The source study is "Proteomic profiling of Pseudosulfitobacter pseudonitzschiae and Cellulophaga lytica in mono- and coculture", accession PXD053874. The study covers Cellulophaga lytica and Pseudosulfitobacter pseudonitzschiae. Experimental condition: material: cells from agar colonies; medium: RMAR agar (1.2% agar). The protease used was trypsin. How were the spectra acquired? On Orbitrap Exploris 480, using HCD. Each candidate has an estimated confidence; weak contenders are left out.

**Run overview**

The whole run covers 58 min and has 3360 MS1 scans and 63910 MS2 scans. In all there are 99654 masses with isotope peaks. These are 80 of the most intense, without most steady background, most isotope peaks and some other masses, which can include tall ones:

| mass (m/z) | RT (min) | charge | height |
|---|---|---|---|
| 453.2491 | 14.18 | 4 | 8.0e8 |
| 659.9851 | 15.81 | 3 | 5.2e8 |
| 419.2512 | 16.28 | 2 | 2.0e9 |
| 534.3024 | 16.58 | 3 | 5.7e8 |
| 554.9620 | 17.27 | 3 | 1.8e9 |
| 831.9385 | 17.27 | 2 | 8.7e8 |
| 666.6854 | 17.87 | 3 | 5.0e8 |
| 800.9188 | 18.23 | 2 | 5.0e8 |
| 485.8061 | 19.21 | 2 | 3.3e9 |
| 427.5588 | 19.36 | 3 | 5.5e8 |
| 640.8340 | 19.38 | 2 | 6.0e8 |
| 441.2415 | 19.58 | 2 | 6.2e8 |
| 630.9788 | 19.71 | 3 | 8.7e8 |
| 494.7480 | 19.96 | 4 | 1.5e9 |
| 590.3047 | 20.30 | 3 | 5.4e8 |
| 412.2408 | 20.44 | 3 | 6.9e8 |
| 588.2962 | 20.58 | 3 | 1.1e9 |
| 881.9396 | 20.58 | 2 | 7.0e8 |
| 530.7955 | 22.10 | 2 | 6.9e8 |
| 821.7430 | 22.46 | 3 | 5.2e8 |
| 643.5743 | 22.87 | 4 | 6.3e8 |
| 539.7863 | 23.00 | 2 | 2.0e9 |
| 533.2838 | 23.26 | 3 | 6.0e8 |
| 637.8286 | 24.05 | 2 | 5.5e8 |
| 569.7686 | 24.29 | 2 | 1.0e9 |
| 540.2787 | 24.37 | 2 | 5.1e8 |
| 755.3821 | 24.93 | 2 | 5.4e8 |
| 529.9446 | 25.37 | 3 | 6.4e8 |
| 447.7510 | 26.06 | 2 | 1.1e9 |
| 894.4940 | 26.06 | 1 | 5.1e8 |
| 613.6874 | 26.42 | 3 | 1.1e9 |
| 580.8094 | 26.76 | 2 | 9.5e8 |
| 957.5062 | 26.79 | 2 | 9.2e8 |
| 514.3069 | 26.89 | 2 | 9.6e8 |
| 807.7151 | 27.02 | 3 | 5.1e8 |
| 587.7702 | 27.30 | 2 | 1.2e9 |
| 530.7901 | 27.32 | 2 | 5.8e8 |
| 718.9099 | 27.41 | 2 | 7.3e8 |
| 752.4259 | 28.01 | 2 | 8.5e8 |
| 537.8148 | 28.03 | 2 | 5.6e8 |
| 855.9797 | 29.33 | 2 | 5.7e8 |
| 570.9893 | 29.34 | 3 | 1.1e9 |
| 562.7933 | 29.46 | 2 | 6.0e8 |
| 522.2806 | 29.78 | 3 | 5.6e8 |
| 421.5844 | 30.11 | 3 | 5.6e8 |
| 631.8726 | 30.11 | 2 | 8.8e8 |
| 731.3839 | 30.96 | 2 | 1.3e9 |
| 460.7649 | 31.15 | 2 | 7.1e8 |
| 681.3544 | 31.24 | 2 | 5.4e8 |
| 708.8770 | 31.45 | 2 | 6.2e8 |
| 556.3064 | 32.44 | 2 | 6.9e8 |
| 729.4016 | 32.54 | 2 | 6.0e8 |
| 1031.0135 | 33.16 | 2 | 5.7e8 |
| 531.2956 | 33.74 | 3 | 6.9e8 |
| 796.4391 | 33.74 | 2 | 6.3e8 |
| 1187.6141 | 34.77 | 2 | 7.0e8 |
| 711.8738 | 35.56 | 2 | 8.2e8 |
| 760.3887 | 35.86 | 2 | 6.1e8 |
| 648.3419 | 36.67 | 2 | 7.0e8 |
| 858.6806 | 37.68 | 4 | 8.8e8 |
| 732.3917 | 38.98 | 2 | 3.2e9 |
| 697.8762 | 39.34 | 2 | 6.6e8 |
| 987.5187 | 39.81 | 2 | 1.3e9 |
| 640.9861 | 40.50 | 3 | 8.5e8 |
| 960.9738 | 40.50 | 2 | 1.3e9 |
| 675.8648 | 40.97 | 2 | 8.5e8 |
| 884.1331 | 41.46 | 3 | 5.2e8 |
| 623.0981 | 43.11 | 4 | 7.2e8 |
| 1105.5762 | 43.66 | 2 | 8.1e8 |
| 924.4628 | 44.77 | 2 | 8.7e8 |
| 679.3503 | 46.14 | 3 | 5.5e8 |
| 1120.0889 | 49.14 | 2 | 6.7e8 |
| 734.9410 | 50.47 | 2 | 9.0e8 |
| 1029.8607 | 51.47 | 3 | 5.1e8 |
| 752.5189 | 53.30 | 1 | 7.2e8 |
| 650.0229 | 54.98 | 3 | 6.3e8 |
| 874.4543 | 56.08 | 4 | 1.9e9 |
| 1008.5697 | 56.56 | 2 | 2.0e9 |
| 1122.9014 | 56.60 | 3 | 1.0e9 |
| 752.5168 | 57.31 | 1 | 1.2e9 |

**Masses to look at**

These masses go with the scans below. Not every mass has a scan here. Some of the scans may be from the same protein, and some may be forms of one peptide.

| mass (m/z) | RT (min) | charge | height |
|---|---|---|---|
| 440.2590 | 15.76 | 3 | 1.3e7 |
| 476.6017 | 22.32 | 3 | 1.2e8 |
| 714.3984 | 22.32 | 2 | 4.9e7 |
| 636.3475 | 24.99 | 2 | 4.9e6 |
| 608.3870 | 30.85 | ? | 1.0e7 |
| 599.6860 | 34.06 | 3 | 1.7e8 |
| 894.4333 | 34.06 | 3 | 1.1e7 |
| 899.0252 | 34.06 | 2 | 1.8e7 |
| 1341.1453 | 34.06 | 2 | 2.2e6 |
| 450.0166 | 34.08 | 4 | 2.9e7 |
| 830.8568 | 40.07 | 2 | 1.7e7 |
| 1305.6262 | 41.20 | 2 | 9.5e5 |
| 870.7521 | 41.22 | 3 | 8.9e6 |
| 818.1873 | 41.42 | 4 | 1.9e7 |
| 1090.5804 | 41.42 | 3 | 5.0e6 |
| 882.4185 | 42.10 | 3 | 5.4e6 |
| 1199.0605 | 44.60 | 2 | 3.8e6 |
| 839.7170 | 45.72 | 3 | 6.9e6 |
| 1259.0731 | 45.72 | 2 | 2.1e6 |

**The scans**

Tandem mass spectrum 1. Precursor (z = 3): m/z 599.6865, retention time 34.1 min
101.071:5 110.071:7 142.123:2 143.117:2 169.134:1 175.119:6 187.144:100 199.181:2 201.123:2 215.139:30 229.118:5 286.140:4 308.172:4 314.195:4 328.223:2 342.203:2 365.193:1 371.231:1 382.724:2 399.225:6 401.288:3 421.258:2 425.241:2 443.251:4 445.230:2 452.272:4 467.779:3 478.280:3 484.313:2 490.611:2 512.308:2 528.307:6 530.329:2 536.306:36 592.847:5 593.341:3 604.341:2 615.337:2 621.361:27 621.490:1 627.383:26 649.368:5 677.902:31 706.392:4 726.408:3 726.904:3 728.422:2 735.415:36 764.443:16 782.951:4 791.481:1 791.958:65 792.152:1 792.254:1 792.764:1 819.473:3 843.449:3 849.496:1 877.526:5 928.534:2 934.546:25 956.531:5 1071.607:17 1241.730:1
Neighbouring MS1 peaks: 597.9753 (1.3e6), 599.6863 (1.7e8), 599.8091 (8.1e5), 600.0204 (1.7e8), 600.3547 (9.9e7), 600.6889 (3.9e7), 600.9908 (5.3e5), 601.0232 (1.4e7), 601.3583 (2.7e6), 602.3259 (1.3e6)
What it could be:
- TIIDLGIHGLHPELIR - 0.99
Ion assignments: 175.119 = y1+, 401.288 = y3+, 530.329 = y4+, 627.383 = y5+, 314.195 = y5++, 764.443 = y6+, 382.724 = y6++, 877.526 = y7+, 934.546 = y8+, 467.779 = y8++, 1071.607 = y9+, 536.306 = y9++, 592.847 = y10++, 621.361 = y11++, 677.902 = y12++, 735.415 = y13++, 490.611 = y13+++, 791.958 = y14++, 528.307 = y14+++, 215.139 = b2+, 328.223 = b3+, 443.251 = b4+, 726.408 = y13-H2O++, 726.904 = y13-NH3++, 782.951 = y14-H2O++, 425.241 = b4-H2O+, 187.144 = a2+, 201.123 = int(ID-CO), 229.118 = int(ID), 286.140 = int(DLG), 308.172 = int(GIH), 342.203 = int(IID), 365.193 = int(GIHG), 399.225 = int(IDLG), 421.258 = int(LGIH), 445.230 = int(HGLH), 110.071 = imm H

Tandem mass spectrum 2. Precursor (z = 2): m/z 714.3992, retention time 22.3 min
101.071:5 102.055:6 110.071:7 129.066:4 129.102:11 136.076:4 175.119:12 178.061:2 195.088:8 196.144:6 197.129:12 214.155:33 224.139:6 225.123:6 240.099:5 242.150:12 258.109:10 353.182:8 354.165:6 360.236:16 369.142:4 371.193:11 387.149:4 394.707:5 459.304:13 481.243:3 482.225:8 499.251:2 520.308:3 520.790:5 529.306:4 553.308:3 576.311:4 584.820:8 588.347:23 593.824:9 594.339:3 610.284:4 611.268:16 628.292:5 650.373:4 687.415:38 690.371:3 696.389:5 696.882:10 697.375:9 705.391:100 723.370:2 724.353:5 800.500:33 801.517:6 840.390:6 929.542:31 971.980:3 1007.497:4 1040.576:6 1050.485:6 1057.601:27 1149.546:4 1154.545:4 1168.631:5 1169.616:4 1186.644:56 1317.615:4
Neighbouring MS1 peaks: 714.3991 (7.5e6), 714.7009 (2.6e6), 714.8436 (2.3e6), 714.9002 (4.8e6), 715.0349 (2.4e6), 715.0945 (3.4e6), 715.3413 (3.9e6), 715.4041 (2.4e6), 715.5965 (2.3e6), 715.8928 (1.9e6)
What it could be:
- QIEQEIVEVGKR - 0.99
Ion assignments: 175.119 = y1+, 360.236 = y3+, 459.304 = y4+, 588.347 = y5+, 687.415 = y6+, 800.500 = y7+, 929.542 = y8+, 1057.601 = y9+, 529.306 = y9++, 1186.644 = y10+, 593.824 = y10++, 650.373 = y11++, 242.150 = b2+, 371.193 = b3+, 499.251 = b4+, 628.292 = b5+, 1040.576 = y9-NH3+, 520.790 = y9-NH3++, 1168.631 = y10-H2O+, 1169.616 = y10-NH3+, 584.820 = y10-H2O++, 224.139 = b2-H2O+, 225.123 = b2-NH3+, 353.182 = b3-H2O+, 354.165 = b3-NH3+, 481.243 = b4-H2O+, 482.225 = b4-NH3+, 610.284 = b5-H2O+, 611.268 = b5-NH3+, 723.370 = b6-H2O+, 724.353 = b6-NH3+, 101.071 = a1+, 214.155 = a2+, 705.391 = prec-H2O++, 240.099 = int(EQ-H2O), 258.109 = int(EQ), 369.142 = int(EQE-H2O), 387.149 = int(EQE), 102.055 = imm E
Looks chimeric with: GHLETIHAYTNDQNLVDNMHSKYR [z=4] - 195.088 = b2+, 553.308 = y4+, 690.371 = y5+, 1050.485 = y8+, 1149.546 = y9+

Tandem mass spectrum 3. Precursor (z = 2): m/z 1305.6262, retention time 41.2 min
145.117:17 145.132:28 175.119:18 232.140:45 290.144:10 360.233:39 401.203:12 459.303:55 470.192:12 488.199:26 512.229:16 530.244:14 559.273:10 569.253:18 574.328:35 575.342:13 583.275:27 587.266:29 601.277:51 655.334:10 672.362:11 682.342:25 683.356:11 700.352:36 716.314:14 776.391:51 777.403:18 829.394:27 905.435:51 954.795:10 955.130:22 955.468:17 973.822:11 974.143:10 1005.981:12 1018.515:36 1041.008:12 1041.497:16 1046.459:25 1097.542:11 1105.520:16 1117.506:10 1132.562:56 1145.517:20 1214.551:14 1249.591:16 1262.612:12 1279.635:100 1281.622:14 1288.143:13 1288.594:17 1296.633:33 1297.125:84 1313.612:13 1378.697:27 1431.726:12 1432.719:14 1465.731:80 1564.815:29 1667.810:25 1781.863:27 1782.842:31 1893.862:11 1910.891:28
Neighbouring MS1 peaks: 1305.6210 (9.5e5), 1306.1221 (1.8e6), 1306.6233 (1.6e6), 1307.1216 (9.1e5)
What it could be:
- IGTEEAVENCVSVFNLESDDVKGR - 0.90
Ion assignments: 175.119 = y1+, 232.140 = y2+, 360.233 = y3+, 459.303 = y4+, 574.328 = y5+, 776.391 = y7+, 905.435 = y8+, 1018.515 = y9+, 1132.562 = y10+, 1279.635 = y11+, 1378.697 = y12+, 1465.731 = y13+, 1564.815 = y14+, 1667.810 = y15+, 1781.863 = y16+, 1910.891 = y17+, 1041.008 = y19++, 1105.520 = y20++, 401.203 = b4+, 530.244 = b5+, 601.277 = b6+, 700.352 = b7+, 829.394 = b8+, 1046.459 = b10+, 1145.517 = b11+, 1262.612 = y11-NH3+, 1893.862 = y17-NH3+, 512.229 = b5-H2O+, 583.275 = b6-H2O+, 682.342 = b7-H2O+, 1214.551 = b12-H2O+, 1313.612 = b13-H2O+, 672.362 = a7+, 1296.633 = prec-H2O++, 1297.125 = prec-NH3++

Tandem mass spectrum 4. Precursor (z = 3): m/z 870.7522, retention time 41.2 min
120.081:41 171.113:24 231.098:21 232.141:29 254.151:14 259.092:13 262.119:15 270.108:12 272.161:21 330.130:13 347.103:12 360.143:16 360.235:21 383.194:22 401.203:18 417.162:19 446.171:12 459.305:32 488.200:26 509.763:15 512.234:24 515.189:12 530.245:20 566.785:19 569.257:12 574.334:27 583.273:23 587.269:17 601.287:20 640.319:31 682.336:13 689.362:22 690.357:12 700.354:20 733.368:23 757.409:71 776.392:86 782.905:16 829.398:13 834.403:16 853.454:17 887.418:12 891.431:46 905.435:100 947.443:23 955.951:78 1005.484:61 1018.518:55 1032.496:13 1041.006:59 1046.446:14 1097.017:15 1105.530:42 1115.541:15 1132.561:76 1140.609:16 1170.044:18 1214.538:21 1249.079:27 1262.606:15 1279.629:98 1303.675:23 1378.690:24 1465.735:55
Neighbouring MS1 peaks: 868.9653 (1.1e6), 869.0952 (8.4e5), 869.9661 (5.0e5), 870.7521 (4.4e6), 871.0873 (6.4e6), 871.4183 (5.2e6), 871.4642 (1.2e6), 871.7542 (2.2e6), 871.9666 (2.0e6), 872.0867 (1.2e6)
The same neutral mass as scan 3, at another charge and at about the same time. The peaks in common include that scan's y8+, y9+, y10+, y11+, y12+, y13+, y19++ and y20++.
What it could be:
- IGTEEAVENCVSVFNLESDDVKGR - 0.90
Ion assignments: 232.141 = y2+, 360.235 = y3+, 459.305 = y4+, 574.334 = y5+, 689.362 = y6+, 776.392 = y7+, 905.435 = y8+, 1018.518 = y9+, 509.763 = y9++, 1132.561 = y10+, 566.785 = y10++, 1279.629 = y11+, 640.319 = y11++, 1378.690 = y12+, 1465.735 = y13+, 733.368 = y13++, 782.905 = y14++, 834.403 = y15++, 891.431 = y16++, 955.951 = y17++, 1005.484 = y18++, 1041.006 = y19++, 1105.530 = y20++, 1170.044 = y21++, 1249.079 = y23++, 171.113 = b2+, 272.161 = b3+, 401.203 = b4+, 530.245 = b5+, 601.287 = b6+, 700.354 = b7+, 829.398 = b8+, 1046.446 = b10+, 887.418 = y8-H2O+, 1115.541 = y10-NH3+, 1262.606 = y11-NH3+, 947.443 = y17-NH3++, 1032.496 = y19-NH3++, 1097.017 = y20-NH3++, 254.151 = b3-H2O+, 383.194 = b4-H2O+, 512.234 = b5-H2O+, 583.273 = b6-H2O+, 682.336 = b7-H2O+, 1214.538 = b12-H2O+, 231.098 = int(TE), 259.092 = int(EE), 262.119 = int(FN), 330.130 = int(EEA), 347.103 = int(ENC), 360.143 = int(TEE), 417.162 = int(GTEE), 446.171 = int(VENC), 120.081 = imm F

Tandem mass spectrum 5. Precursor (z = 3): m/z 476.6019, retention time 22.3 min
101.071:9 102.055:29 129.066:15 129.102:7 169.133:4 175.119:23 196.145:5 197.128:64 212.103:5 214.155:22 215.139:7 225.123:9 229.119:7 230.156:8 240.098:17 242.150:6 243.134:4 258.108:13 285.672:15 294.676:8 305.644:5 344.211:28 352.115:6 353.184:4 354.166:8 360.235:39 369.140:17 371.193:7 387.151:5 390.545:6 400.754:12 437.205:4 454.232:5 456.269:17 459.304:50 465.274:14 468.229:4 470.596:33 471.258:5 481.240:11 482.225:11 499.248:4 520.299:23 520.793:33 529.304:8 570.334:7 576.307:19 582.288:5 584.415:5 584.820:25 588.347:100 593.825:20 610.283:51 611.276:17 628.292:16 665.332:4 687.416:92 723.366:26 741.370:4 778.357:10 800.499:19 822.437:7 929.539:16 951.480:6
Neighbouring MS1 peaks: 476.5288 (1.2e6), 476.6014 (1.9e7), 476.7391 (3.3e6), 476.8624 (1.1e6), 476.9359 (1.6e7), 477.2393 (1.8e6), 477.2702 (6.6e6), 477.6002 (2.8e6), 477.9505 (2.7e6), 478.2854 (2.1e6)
Same neutral mass as scan 2, in a different charge state and at about the same time. Shared peaks include scan 2's y3+, y4+, y5+, y6+, y7+, y8+, y9++ and y10++.
What it could be:
- QIEQEIVEVGKR - 0.99
Ion assignments: 175.119 = y1+, 360.235 = y3+, 459.304 = y4+, 230.156 = y4++, 588.347 = y5+, 294.676 = y5++, 687.416 = y6+, 344.211 = y6++, 800.499 = y7+, 400.754 = y7++, 929.539 = y8+, 465.274 = y8++, 529.304 = y9++, 593.825 = y10++, 242.150 = b2+, 371.193 = b3+, 499.248 = b4+, 628.292 = b5+, 570.334 = y5-H2O+, 285.672 = y5-H2O++, 456.269 = y8-H2O++, 520.299 = y9-H2O++, 520.793 = y9-NH3++, 584.820 = y10-H2O++, 225.123 = b2-NH3+, 353.184 = b3-H2O+, 354.166 = b3-NH3+, 481.240 = b4-H2O+, 482.225 = b4-NH3+, 610.283 = b5-H2O+, 723.366 = b6-H2O+, 822.437 = b7-H2O+, 951.480 = b8-H2O+, 101.071 = a1+, 214.155 = a2+, 471.258 = a4+, 470.596 = prec-H2O+++, 215.139 = int(IE-CO), 229.119 = int(VE), 240.098 = int(EQ-H2O), 243.134 = int(IE), 258.108 = int(EQ), 369.140 = int(EQE-H2O), 387.151 = int(EQE), 102.055 = imm E

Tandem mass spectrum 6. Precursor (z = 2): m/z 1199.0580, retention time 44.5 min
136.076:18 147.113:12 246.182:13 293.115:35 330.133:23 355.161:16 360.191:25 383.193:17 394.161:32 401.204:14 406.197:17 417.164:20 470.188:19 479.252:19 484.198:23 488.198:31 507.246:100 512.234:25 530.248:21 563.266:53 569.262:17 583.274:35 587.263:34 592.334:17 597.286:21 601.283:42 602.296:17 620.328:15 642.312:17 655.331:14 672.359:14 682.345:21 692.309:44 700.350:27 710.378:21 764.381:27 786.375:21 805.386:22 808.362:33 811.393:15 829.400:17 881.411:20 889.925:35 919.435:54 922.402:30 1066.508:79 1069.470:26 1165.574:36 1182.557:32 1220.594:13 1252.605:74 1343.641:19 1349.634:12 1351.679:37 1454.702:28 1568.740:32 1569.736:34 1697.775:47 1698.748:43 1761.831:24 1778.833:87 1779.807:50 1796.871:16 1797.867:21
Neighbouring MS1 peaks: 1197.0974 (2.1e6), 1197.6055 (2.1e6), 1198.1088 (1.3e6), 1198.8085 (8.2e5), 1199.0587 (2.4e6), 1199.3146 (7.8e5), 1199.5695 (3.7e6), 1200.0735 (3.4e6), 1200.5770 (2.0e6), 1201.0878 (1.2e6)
Compared with scan 4, this peptide measures about 213.13 Da lighter. Recurring here: that scan's b4+, b5+, b6+, b7+ and b8+. Shifted by that mass: that scan's y7+ to 563.266 (y5+ here), y8+ to 692.309 (y6+ here), y9+ to 805.386 (y7+ here), y10+ to 919.435 (y8+ here), y11+ to 1066.508 (y9+ here).
What it could be:
- IGTEEAVENCVSVFNLESDDVK - 0.90
Ion assignments: 147.113 = y1+, 246.182 = y2+, 563.266 = y5+, 692.309 = y6+, 805.386 = y7+, 919.435 = y8+, 1066.508 = y9+, 1165.574 = y10+, 1252.605 = y11+, 1351.679 = y12+, 1454.702 = y13+, 1568.740 = y14+, 1697.775 = y15+, 1796.871 = y16+, 401.204 = b4+, 530.248 = b5+, 601.283 = b6+, 700.350 = b7+, 829.400 = b8+, 1778.833 = y16-H2O+, 1779.807 = y16-NH3+, 889.925 = y16-H2O++, 383.193 = b4-H2O+, 512.234 = b5-H2O+, 583.274 = b6-H2O+, 682.345 = b7-H2O+, 811.393 = b8-H2O+, 672.359 = a7+, 330.133 = int(EEA), 417.164 = int(GTEE), 1569.736 = y14+ 13C, 1797.867 = y16+ 13C

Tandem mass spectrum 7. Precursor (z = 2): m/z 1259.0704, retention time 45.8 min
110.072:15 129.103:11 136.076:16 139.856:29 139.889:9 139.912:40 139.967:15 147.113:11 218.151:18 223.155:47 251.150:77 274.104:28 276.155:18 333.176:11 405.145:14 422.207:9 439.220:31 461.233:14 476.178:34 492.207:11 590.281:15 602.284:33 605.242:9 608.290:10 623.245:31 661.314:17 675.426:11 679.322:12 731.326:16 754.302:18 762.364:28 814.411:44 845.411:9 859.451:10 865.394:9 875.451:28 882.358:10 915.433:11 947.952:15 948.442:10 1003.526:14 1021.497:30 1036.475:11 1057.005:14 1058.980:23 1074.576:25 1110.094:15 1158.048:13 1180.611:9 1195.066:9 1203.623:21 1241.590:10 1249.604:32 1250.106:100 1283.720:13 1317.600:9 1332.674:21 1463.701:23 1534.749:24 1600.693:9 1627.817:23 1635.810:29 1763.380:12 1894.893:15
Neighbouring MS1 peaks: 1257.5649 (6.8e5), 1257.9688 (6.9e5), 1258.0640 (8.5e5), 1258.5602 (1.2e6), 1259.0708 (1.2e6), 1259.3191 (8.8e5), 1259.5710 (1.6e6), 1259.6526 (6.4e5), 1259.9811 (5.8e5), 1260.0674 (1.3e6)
What it could be:
- SDAMAFMQTAMEEAKLTAEQDAK - 0.99
Ion assignments: 147.113 = y1+, 218.151 = y2+, 333.176 = y3+, 461.233 = y4+, 590.281 = y5+, 661.314 = y6+, 762.364 = y7+, 875.451 = y8+, 1003.526 = y9+, 1074.576 = y10+, 1203.623 = y11+, 1332.674 = y12+, 1463.701 = y13+, 1534.749 = y14+, 1635.810 = y15+, 1894.893 = y17+, 947.952 = y17++, 1021.497 = y18++, 1057.005 = y19++, 1158.048 = y21++, 274.104 = b3+, 405.145 = b4+, 476.178 = b5+, 623.245 = b6+, 754.302 = b7+, 882.358 = b8+, 129.103 = y1-H2O+, 605.242 = b6-H2O+

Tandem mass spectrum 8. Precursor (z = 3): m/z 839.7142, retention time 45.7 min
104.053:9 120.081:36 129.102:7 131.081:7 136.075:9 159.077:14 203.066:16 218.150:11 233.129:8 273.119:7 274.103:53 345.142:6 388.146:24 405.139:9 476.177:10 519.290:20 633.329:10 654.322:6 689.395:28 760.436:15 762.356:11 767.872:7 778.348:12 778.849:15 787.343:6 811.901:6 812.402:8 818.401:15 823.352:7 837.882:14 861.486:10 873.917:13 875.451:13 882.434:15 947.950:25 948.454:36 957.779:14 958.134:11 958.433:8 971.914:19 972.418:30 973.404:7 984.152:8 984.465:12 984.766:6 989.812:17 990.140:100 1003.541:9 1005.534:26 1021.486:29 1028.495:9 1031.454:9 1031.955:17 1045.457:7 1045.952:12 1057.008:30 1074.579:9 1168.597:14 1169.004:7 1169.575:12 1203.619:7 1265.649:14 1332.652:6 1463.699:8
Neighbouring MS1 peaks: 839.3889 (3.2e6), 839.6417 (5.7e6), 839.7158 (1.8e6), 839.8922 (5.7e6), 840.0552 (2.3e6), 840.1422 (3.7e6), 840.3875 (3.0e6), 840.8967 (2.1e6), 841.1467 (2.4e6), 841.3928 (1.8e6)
Same neutral mass as scan 7, in a different charge state and at about the same time. The peaks in common include scan 7's y9+, y10+, y11+, y12+, y13+, y17++, y18++ and y19++.
What it could be:
- SDAMAFMQTAMEEAKLTAEQDAK - 0.99
Ion assignments: 218.150 = y2+, 762.356 = y7+, 875.451 = y8+, 1003.541 = y9+, 1074.579 = y10+, 1203.619 = y11+, 1332.652 = y12+, 1463.699 = y13+, 767.872 = y14++, 818.401 = y15++, 882.434 = y16++, 947.950 = y17++, 1021.486 = y18++, 1057.008 = y19++, 203.066 = b2+, 274.103 = b3+, 405.139 = b4+, 476.177 = b5+, 129.102 = y1-H2O+, 873.917 = y16-NH3++, 104.053 = imm M, 120.081 = imm F, 948.454 = y17++ 13C

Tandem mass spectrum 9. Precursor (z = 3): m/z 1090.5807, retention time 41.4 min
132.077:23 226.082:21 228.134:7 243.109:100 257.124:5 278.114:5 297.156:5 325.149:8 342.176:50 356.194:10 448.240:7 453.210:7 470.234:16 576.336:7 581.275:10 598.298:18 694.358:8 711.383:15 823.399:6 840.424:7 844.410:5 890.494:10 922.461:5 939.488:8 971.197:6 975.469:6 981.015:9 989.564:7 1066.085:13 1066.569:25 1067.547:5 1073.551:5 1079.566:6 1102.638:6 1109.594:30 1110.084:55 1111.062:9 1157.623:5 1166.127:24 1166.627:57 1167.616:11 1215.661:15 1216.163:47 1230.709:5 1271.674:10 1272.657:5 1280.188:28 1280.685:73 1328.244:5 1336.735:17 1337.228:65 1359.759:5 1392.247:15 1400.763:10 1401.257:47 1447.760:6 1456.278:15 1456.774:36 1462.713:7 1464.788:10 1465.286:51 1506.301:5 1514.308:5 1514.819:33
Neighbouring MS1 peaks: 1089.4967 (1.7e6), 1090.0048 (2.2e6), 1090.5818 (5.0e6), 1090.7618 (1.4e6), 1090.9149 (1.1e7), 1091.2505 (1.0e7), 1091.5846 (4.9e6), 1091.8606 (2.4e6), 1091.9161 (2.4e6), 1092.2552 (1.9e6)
What it could be:
- NQVQQLEVISGLSADEAKEQLVNSLKETAK - 0.99
Ion assignments: 448.240 = y4+, 576.336 = y5+, 890.494 = y8+, 989.564 = y9+, 1102.638 = y10+, 1230.709 = y11+, 1359.759 = y12+, 981.015 = y18++, 1066.085 = y20++, 1109.594 = y21++, 1166.127 = y22++, 1215.661 = y23++, 1280.188 = y24++, 1336.735 = y25++, 1400.763 = y26++, 1464.788 = y27++, 1514.308 = y28++, 243.109 = b2+, 342.176 = b3+, 470.234 = b4+, 598.298 = b5+, 711.383 = b6+, 840.424 = b7+, 939.488 = b8+, 1157.623 = y22-NH3++, 1271.674 = y24-NH3++, 1392.247 = y26-NH3++, 1456.278 = y27-NH3++, 226.082 = b2-NH3+, 325.149 = b3-NH3+, 453.210 = b4-NH3+, 581.275 = b5-NH3+, 694.358 = b6-NH3+, 823.399 = b7-NH3+, 922.461 = b8-NH3+, 228.134 = int(QV), 257.124 = int(QQ), 356.194 = int(QVQ), 1166.627 = y22++ 13C, 1280.685 = y24++ 13C, 1456.774 = y27-NH3++ 13C

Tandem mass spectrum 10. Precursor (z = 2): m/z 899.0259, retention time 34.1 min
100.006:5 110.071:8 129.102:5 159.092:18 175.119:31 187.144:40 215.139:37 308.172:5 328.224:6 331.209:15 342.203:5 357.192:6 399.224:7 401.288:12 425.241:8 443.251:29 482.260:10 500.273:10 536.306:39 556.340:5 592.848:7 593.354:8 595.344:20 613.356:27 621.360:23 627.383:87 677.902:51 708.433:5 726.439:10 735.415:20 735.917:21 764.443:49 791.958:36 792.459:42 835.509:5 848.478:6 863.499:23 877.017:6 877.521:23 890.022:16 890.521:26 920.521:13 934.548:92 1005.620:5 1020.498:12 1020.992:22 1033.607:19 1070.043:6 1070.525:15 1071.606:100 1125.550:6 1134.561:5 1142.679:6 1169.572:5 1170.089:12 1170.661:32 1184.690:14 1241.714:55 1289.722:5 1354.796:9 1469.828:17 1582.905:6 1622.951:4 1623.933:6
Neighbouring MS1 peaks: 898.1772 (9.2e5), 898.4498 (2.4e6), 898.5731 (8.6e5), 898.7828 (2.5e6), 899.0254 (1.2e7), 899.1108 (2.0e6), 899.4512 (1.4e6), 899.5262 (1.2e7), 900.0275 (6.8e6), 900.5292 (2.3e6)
Same neutral mass as scan 1, in a different charge state and at about the same time. The peaks in common include that scan's y8+, y9+, y9++, y10++, y11++, y12++, y13++ and y14++.
What it could be:
- TIIDLGIHGLHPELIR - 0.99
Ion assignments: 175.119 = y1+, 401.288 = y3+, 627.383 = y5+, 764.443 = y6+, 877.521 = y7+, 934.548 = y8+, 1071.606 = y9+, 536.306 = y9++, 1184.690 = y10+, 592.848 = y10++, 1241.714 = y11+, 621.360 = y11++, 1354.796 = y12+, 677.902 = y12++, 1469.828 = y13+, 735.415 = y13++, 1582.905 = y14+, 791.958 = y14++, 215.139 = b2+, 328.224 = b3+, 443.251 = b4+, 556.340 = b5+, 613.356 = b6+, 726.439 = b7+, 863.499 = b8+, 920.521 = b9+, 1033.607 = b10+, 1170.661 = b11+, 425.241 = b4-H2O+, 595.344 = b6-H2O+, 708.433 = b7-H2O+, 187.144 = a2+, 835.509 = a8+, 890.022 = prec-H2O++, 308.172 = int(GIH), 342.203 = int(IID), 399.224 = int(IDLG), 110.071 = imm H, 593.354 = y10++ 13C, 735.917 = y13++ 13C, 792.459 = y14++ 13C, 890.521 = prec-H2O++ 13C

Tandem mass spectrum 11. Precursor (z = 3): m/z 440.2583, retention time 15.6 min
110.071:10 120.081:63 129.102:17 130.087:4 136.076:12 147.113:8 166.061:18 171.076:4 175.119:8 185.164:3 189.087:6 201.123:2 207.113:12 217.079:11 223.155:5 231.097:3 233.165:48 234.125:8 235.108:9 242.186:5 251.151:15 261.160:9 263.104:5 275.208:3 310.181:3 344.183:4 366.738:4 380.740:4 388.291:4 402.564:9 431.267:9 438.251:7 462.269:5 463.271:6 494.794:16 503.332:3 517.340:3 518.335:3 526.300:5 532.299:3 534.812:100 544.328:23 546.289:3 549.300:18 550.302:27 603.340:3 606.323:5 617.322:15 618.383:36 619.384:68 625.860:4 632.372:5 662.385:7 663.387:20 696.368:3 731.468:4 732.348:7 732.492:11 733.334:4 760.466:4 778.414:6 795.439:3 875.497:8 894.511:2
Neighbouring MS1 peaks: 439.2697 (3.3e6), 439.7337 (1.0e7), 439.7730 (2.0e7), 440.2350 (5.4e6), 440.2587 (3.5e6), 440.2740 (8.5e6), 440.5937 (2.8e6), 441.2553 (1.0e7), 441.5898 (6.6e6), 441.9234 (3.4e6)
What it could be:
- IHPARIEEVVR - 0.90
Ion assignments: 175.119 = y1+, 534.812 = y9++, 603.340 = y10++, 402.564 = y10+++, 251.151 = b2+, 526.300 = y9-NH3++, 223.155 = a2+, 110.071 = imm H

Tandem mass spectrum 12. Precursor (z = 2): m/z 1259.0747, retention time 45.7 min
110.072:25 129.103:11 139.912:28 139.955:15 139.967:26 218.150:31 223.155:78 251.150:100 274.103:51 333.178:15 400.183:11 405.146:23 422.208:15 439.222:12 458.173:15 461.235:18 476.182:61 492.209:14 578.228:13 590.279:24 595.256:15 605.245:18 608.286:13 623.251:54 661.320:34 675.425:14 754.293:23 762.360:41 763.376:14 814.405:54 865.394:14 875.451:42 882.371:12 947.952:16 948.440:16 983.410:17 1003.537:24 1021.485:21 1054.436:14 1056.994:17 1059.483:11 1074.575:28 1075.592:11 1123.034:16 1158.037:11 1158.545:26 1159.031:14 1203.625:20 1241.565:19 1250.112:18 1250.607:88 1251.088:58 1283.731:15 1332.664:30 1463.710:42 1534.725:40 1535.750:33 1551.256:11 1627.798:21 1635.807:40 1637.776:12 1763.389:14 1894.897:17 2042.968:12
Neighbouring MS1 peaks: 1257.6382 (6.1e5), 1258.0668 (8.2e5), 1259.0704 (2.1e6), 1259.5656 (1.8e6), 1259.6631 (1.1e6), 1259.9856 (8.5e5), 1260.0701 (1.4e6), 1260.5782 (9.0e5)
The same precursor as scan 7 and at about the same time. Recurring here: that scan's y12+, y13+, y15+, y17+, y17++, y18++, y19++ and y21++.
What it could be:
- SDAMAFMQTAMEEAKLTAEQDAK - 0.99
Ion assignments: 218.150 = y2+, 333.178 = y3+, 461.235 = y4+, 590.279 = y5+, 661.320 = y6+, 762.360 = y7+, 875.451 = y8+, 1003.537 = y9+, 1074.575 = y10+, 1203.625 = y11+, 1332.664 = y12+, 1463.710 = y13+, 1635.807 = y15+, 1894.897 = y17+, 947.952 = y17++, 1021.485 = y18++, 1056.994 = y19++, 1158.037 = y21++, 274.103 = b3+, 405.146 = b4+, 476.182 = b5+, 623.251 = b6+, 754.293 = b7+, 983.410 = b9+, 1054.436 = b10+, 129.103 = y1-H2O+, 458.173 = b5-H2O+, 605.245 = b6-H2O+, 595.256 = a6+, 1158.545 = y21++ 13C

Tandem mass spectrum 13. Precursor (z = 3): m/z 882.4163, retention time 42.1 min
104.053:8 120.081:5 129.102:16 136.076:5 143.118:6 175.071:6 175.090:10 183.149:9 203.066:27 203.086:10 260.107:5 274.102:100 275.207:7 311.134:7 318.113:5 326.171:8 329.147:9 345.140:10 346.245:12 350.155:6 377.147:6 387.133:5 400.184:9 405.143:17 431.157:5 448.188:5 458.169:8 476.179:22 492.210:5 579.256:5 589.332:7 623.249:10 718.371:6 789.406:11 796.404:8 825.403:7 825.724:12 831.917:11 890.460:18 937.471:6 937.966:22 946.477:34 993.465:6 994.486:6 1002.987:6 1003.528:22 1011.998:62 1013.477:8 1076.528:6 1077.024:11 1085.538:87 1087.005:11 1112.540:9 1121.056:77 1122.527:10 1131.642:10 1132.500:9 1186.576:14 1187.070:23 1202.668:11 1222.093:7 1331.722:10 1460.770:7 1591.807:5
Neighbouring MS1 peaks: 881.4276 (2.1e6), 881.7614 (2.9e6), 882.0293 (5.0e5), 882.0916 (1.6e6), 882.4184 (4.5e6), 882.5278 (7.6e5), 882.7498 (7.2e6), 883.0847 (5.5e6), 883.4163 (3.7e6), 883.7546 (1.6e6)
Relative to scan 12, this peptide measures about 128.09 Da heavier. The peaks in common include that scan's b3+, b4+, b5+ and b6+. Shifted by that mass: scan 12's y2+ to 346.245 (y3+ here), y4+ to 589.332 (y5+ here), y5+ to 718.371 (y6+ here), y6+ to 789.406 (y7+ here), y7+ to 890.460 (y8+ here).
What it could be:
- SDAMAFMQTAMEEAKLTAEQDAKK - 0.99
Ion assignments: 275.207 = y2+, 346.245 = y3+, 589.332 = y5+, 718.371 = y6+, 789.406 = y7+, 890.460 = y8+, 1003.528 = y9+, 1131.642 = y10+, 1202.668 = y11+, 1331.722 = y12+, 1460.770 = y13+, 1591.807 = y14+, 796.404 = y14++, 831.917 = y15++, 946.477 = y17++, 1011.998 = y18++, 1085.538 = y19++, 1121.056 = y20++, 1186.576 = y21++, 1222.093 = y22++, 203.066 = b2+, 274.102 = b3+, 405.143 = b4+, 476.179 = b5+, 623.249 = b6+, 129.102 = y1-H2O+, 937.471 = y17-H2O++, 937.966 = y17-NH3++, 1002.987 = y18-H2O++, 1076.528 = y19-H2O++, 1077.024 = y19-NH3++, 1112.540 = y20-NH3++, 387.133 = b4-H2O+, 458.169 = b5-H2O+, 175.071 = a2+, 377.147 = a4+, 448.188 = a5+, 175.090 = int(AM-CO), 203.086 = int(AM), 260.107 = int(MQ), 311.134 = int(AEQ-H2O), 318.113 = int(DAM), 329.147 = int(AEQ), 350.155 = int(MAF), 104.053 = imm M, 120.081 = imm F, 1187.070 = y21++ 13C

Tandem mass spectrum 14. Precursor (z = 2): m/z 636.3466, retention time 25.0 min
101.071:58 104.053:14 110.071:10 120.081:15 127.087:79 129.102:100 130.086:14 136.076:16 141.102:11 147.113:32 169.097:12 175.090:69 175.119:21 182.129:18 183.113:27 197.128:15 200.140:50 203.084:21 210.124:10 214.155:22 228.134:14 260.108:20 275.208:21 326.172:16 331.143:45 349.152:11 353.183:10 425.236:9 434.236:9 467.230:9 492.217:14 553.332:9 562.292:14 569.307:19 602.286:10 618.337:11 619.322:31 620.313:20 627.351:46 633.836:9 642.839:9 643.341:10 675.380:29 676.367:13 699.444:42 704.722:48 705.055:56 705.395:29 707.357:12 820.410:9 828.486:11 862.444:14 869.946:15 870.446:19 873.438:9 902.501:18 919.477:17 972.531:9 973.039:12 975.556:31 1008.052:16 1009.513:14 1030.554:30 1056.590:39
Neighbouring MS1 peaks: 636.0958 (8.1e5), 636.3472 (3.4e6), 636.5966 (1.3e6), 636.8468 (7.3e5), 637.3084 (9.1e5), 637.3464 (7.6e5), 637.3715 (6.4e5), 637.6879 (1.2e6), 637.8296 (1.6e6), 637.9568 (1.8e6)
What it could be:
- QIEQEIVEVGK - 0.60
- something unlisted - 0.40
Ion assignments: 147.113 = y1+, 1030.554 = y9+, 129.102 = y1-H2O+, 130.086 = y1-NH3+, 353.183 = b3-H2O+, 101.071 = a1+, 214.155 = a2+, 627.351 = prec-H2O++

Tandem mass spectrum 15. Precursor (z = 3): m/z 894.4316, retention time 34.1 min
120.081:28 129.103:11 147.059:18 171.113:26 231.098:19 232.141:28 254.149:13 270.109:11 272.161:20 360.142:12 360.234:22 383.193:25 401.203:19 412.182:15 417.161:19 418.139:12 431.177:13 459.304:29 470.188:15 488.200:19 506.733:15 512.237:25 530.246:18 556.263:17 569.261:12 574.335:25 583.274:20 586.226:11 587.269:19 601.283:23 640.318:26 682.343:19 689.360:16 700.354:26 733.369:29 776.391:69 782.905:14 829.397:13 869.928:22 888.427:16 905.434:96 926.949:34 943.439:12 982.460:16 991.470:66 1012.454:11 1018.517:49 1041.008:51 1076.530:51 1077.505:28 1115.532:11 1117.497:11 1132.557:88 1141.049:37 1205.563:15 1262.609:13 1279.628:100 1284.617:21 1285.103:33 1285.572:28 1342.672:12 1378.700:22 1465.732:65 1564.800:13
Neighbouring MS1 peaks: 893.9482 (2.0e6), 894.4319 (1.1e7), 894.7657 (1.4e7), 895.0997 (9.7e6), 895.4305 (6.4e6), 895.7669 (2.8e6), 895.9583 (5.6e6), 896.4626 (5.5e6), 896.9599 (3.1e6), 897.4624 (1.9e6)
Compared with scan 3, this peptide measures about 71.04 Da heavier. Recurring here: scan 3's y7+, y8+, y9+, y10+, y11+, y12+, y13+ and y14+. Moved by the same mass, divided by the ion's charge: scan 3's b10+ to 1117.497, y19++ to 1076.530, y20++ to 1141.049.
What it could be:
- IGTEEAVENC[+71.0371]VSVFNLESDDVKGR - 0.90
Ion assignments: 232.141 = y2+, 360.234 = y3+, 459.304 = y4+, 574.335 = y5+, 689.360 = y6+, 776.391 = y7+, 905.434 = y8+, 1018.517 = y9+, 1132.557 = y10+, 1279.628 = y11+, 640.318 = y11++, 1378.700 = y12+, 1465.732 = y13+, 733.369 = y13++, 1564.800 = y14+, 782.905 = y14++, 869.928 = y15++, 926.949 = y16++, 991.470 = y17++, 1041.008 = y18++, 1076.530 = y19++, 1141.049 = y20++, 1205.563 = y21++, 171.113 = b2+, 272.161 = b3+, 401.203 = b4+, 530.246 = b5+, 601.283 = b6+, 700.354 = b7+, 829.397 = b8+, 943.439 = b9+, 1117.497 = b10+, 1115.532 = y10-NH3+, 1262.609 = y11-NH3+, 982.460 = y17-H2O++, 254.149 = b3-H2O+, 383.193 = b4-H2O+, 512.237 = b5-H2O+, 583.274 = b6-H2O+, 682.343 = b7-H2O+, 1285.572 = b12-H2O+, 888.427 = prec-H2O+++, 231.098 = int(TE), 360.142 = int(TEE), 417.161 = int(GTEE), 418.139 = int(ENC[+71.0371]), 431.177 = int(TEEA), 120.081 = imm F

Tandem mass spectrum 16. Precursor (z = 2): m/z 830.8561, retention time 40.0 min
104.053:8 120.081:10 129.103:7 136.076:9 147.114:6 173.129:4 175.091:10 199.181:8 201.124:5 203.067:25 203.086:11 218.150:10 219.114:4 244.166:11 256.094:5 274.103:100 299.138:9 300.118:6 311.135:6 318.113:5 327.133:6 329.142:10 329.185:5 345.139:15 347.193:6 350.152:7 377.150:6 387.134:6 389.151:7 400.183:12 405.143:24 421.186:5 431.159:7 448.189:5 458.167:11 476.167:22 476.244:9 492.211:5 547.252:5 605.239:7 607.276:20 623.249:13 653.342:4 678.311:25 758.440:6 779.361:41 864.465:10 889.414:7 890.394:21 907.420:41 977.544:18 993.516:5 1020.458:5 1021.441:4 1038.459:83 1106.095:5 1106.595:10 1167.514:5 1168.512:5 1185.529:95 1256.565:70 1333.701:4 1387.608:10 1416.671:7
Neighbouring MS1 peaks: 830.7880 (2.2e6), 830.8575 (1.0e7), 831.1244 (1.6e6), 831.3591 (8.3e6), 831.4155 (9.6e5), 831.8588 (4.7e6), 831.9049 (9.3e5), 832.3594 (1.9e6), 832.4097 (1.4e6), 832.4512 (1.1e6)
Compared with scan 8, the neutral mass is about 856.42 Da lighter. Shared peaks include scan 8's b2+, b3+, b4+ and y2+. Moved by the same mass: scan 8's y9+ to 147.114 (y1+ here), y11+ to 347.193 (y3+ here), y13+ to 607.276 (y5+ here).
What it could be:
- SDAMAFMQTAMEEAK - 0.99
Ion assignments: 147.114 = y1+, 218.150 = y2+, 347.193 = y3+, 607.276 = y5+, 678.311 = y6+, 779.361 = y7+, 907.420 = y8+, 1038.459 = y9+, 1185.529 = y10+, 1256.565 = y11+, 1387.608 = y12+, 203.067 = b2+, 274.103 = b3+, 405.143 = b4+, 623.249 = b6+, 129.103 = y1-H2O+, 201.124 = y2-NH3+, 329.185 = y3-H2O+, 889.414 = y8-H2O+, 890.394 = y8-NH3+, 1020.458 = y9-H2O+, 1021.441 = y9-NH3+, 1167.514 = y10-H2O+, 1168.512 = y10-NH3+, 256.094 = b3-H2O+, 387.134 = b4-H2O+, 458.167 = b5-H2O+, 605.239 = b6-H2O+, 377.150 = a4+, 175.091 = int(AM-CO), 203.086 = int(AM), 219.114 = int(AF), 318.113 = int(DAM), 350.152 = int(MAF), 389.151 = int(DAMA), 104.053 = imm M, 120.081 = imm F

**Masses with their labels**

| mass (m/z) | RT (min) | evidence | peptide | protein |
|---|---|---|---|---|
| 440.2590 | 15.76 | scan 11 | IHPARIEEVVR | rny |
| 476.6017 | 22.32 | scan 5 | QIEQEIVEVGKR | rny |
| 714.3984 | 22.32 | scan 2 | QIEQEIVEVGKR | rny |
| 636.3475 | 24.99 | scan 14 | QIEQEIVEVGK (uncertain) | rny, if the peptide is right |
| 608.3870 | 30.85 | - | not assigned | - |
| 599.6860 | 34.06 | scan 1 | TIIDLGIHGLHPELIR | rny |
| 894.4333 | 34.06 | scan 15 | IGTEEAVENC[+71.0371]VSVFNLESDDVKGR | rny |
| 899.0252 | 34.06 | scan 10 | TIIDLGIHGLHPELIR | rny |
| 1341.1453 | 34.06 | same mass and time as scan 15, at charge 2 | IGTEEAVENC[+71.0371]VSVFNLESDDVKGR | rny |
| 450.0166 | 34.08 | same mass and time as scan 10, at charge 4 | TIIDLGIHGLHPELIR | rny |
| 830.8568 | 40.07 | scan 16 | SDAMAFMQTAMEEAK | rny |
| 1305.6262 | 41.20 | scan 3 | IGTEEAVENCVSVFNLESDDVKGR | rny |
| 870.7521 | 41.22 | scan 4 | IGTEEAVENCVSVFNLESDDVKGR | rny |
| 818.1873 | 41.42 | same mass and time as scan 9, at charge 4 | NQVQQLEVISGLSADEAKEQLVNSLKETAK | rny |
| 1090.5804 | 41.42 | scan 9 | NQVQQLEVISGLSADEAKEQLVNSLKETAK | rny |
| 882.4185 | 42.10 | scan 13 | SDAMAFMQTAMEEAKLTAEQDAKK | rny |
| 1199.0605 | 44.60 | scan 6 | IGTEEAVENCVSVFNLESDDVK | rny |
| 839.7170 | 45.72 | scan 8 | SDAMAFMQTAMEEAKLTAEQDAK | rny |
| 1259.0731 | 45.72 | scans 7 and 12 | SDAMAFMQTAMEEAKLTAEQDAK | rny |

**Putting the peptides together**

- Scans 1, 2, 3, 4, 5, 6, 7, 8, 9, 10, 11, 12, 13, 15 and 16: 9 peptides of Ribonuclease Y (rny, F0RFB2). These scans cover residues 140-193, 202-225, 280-290 and 295-322 of its 523 residues. Scan 14 may belong here too.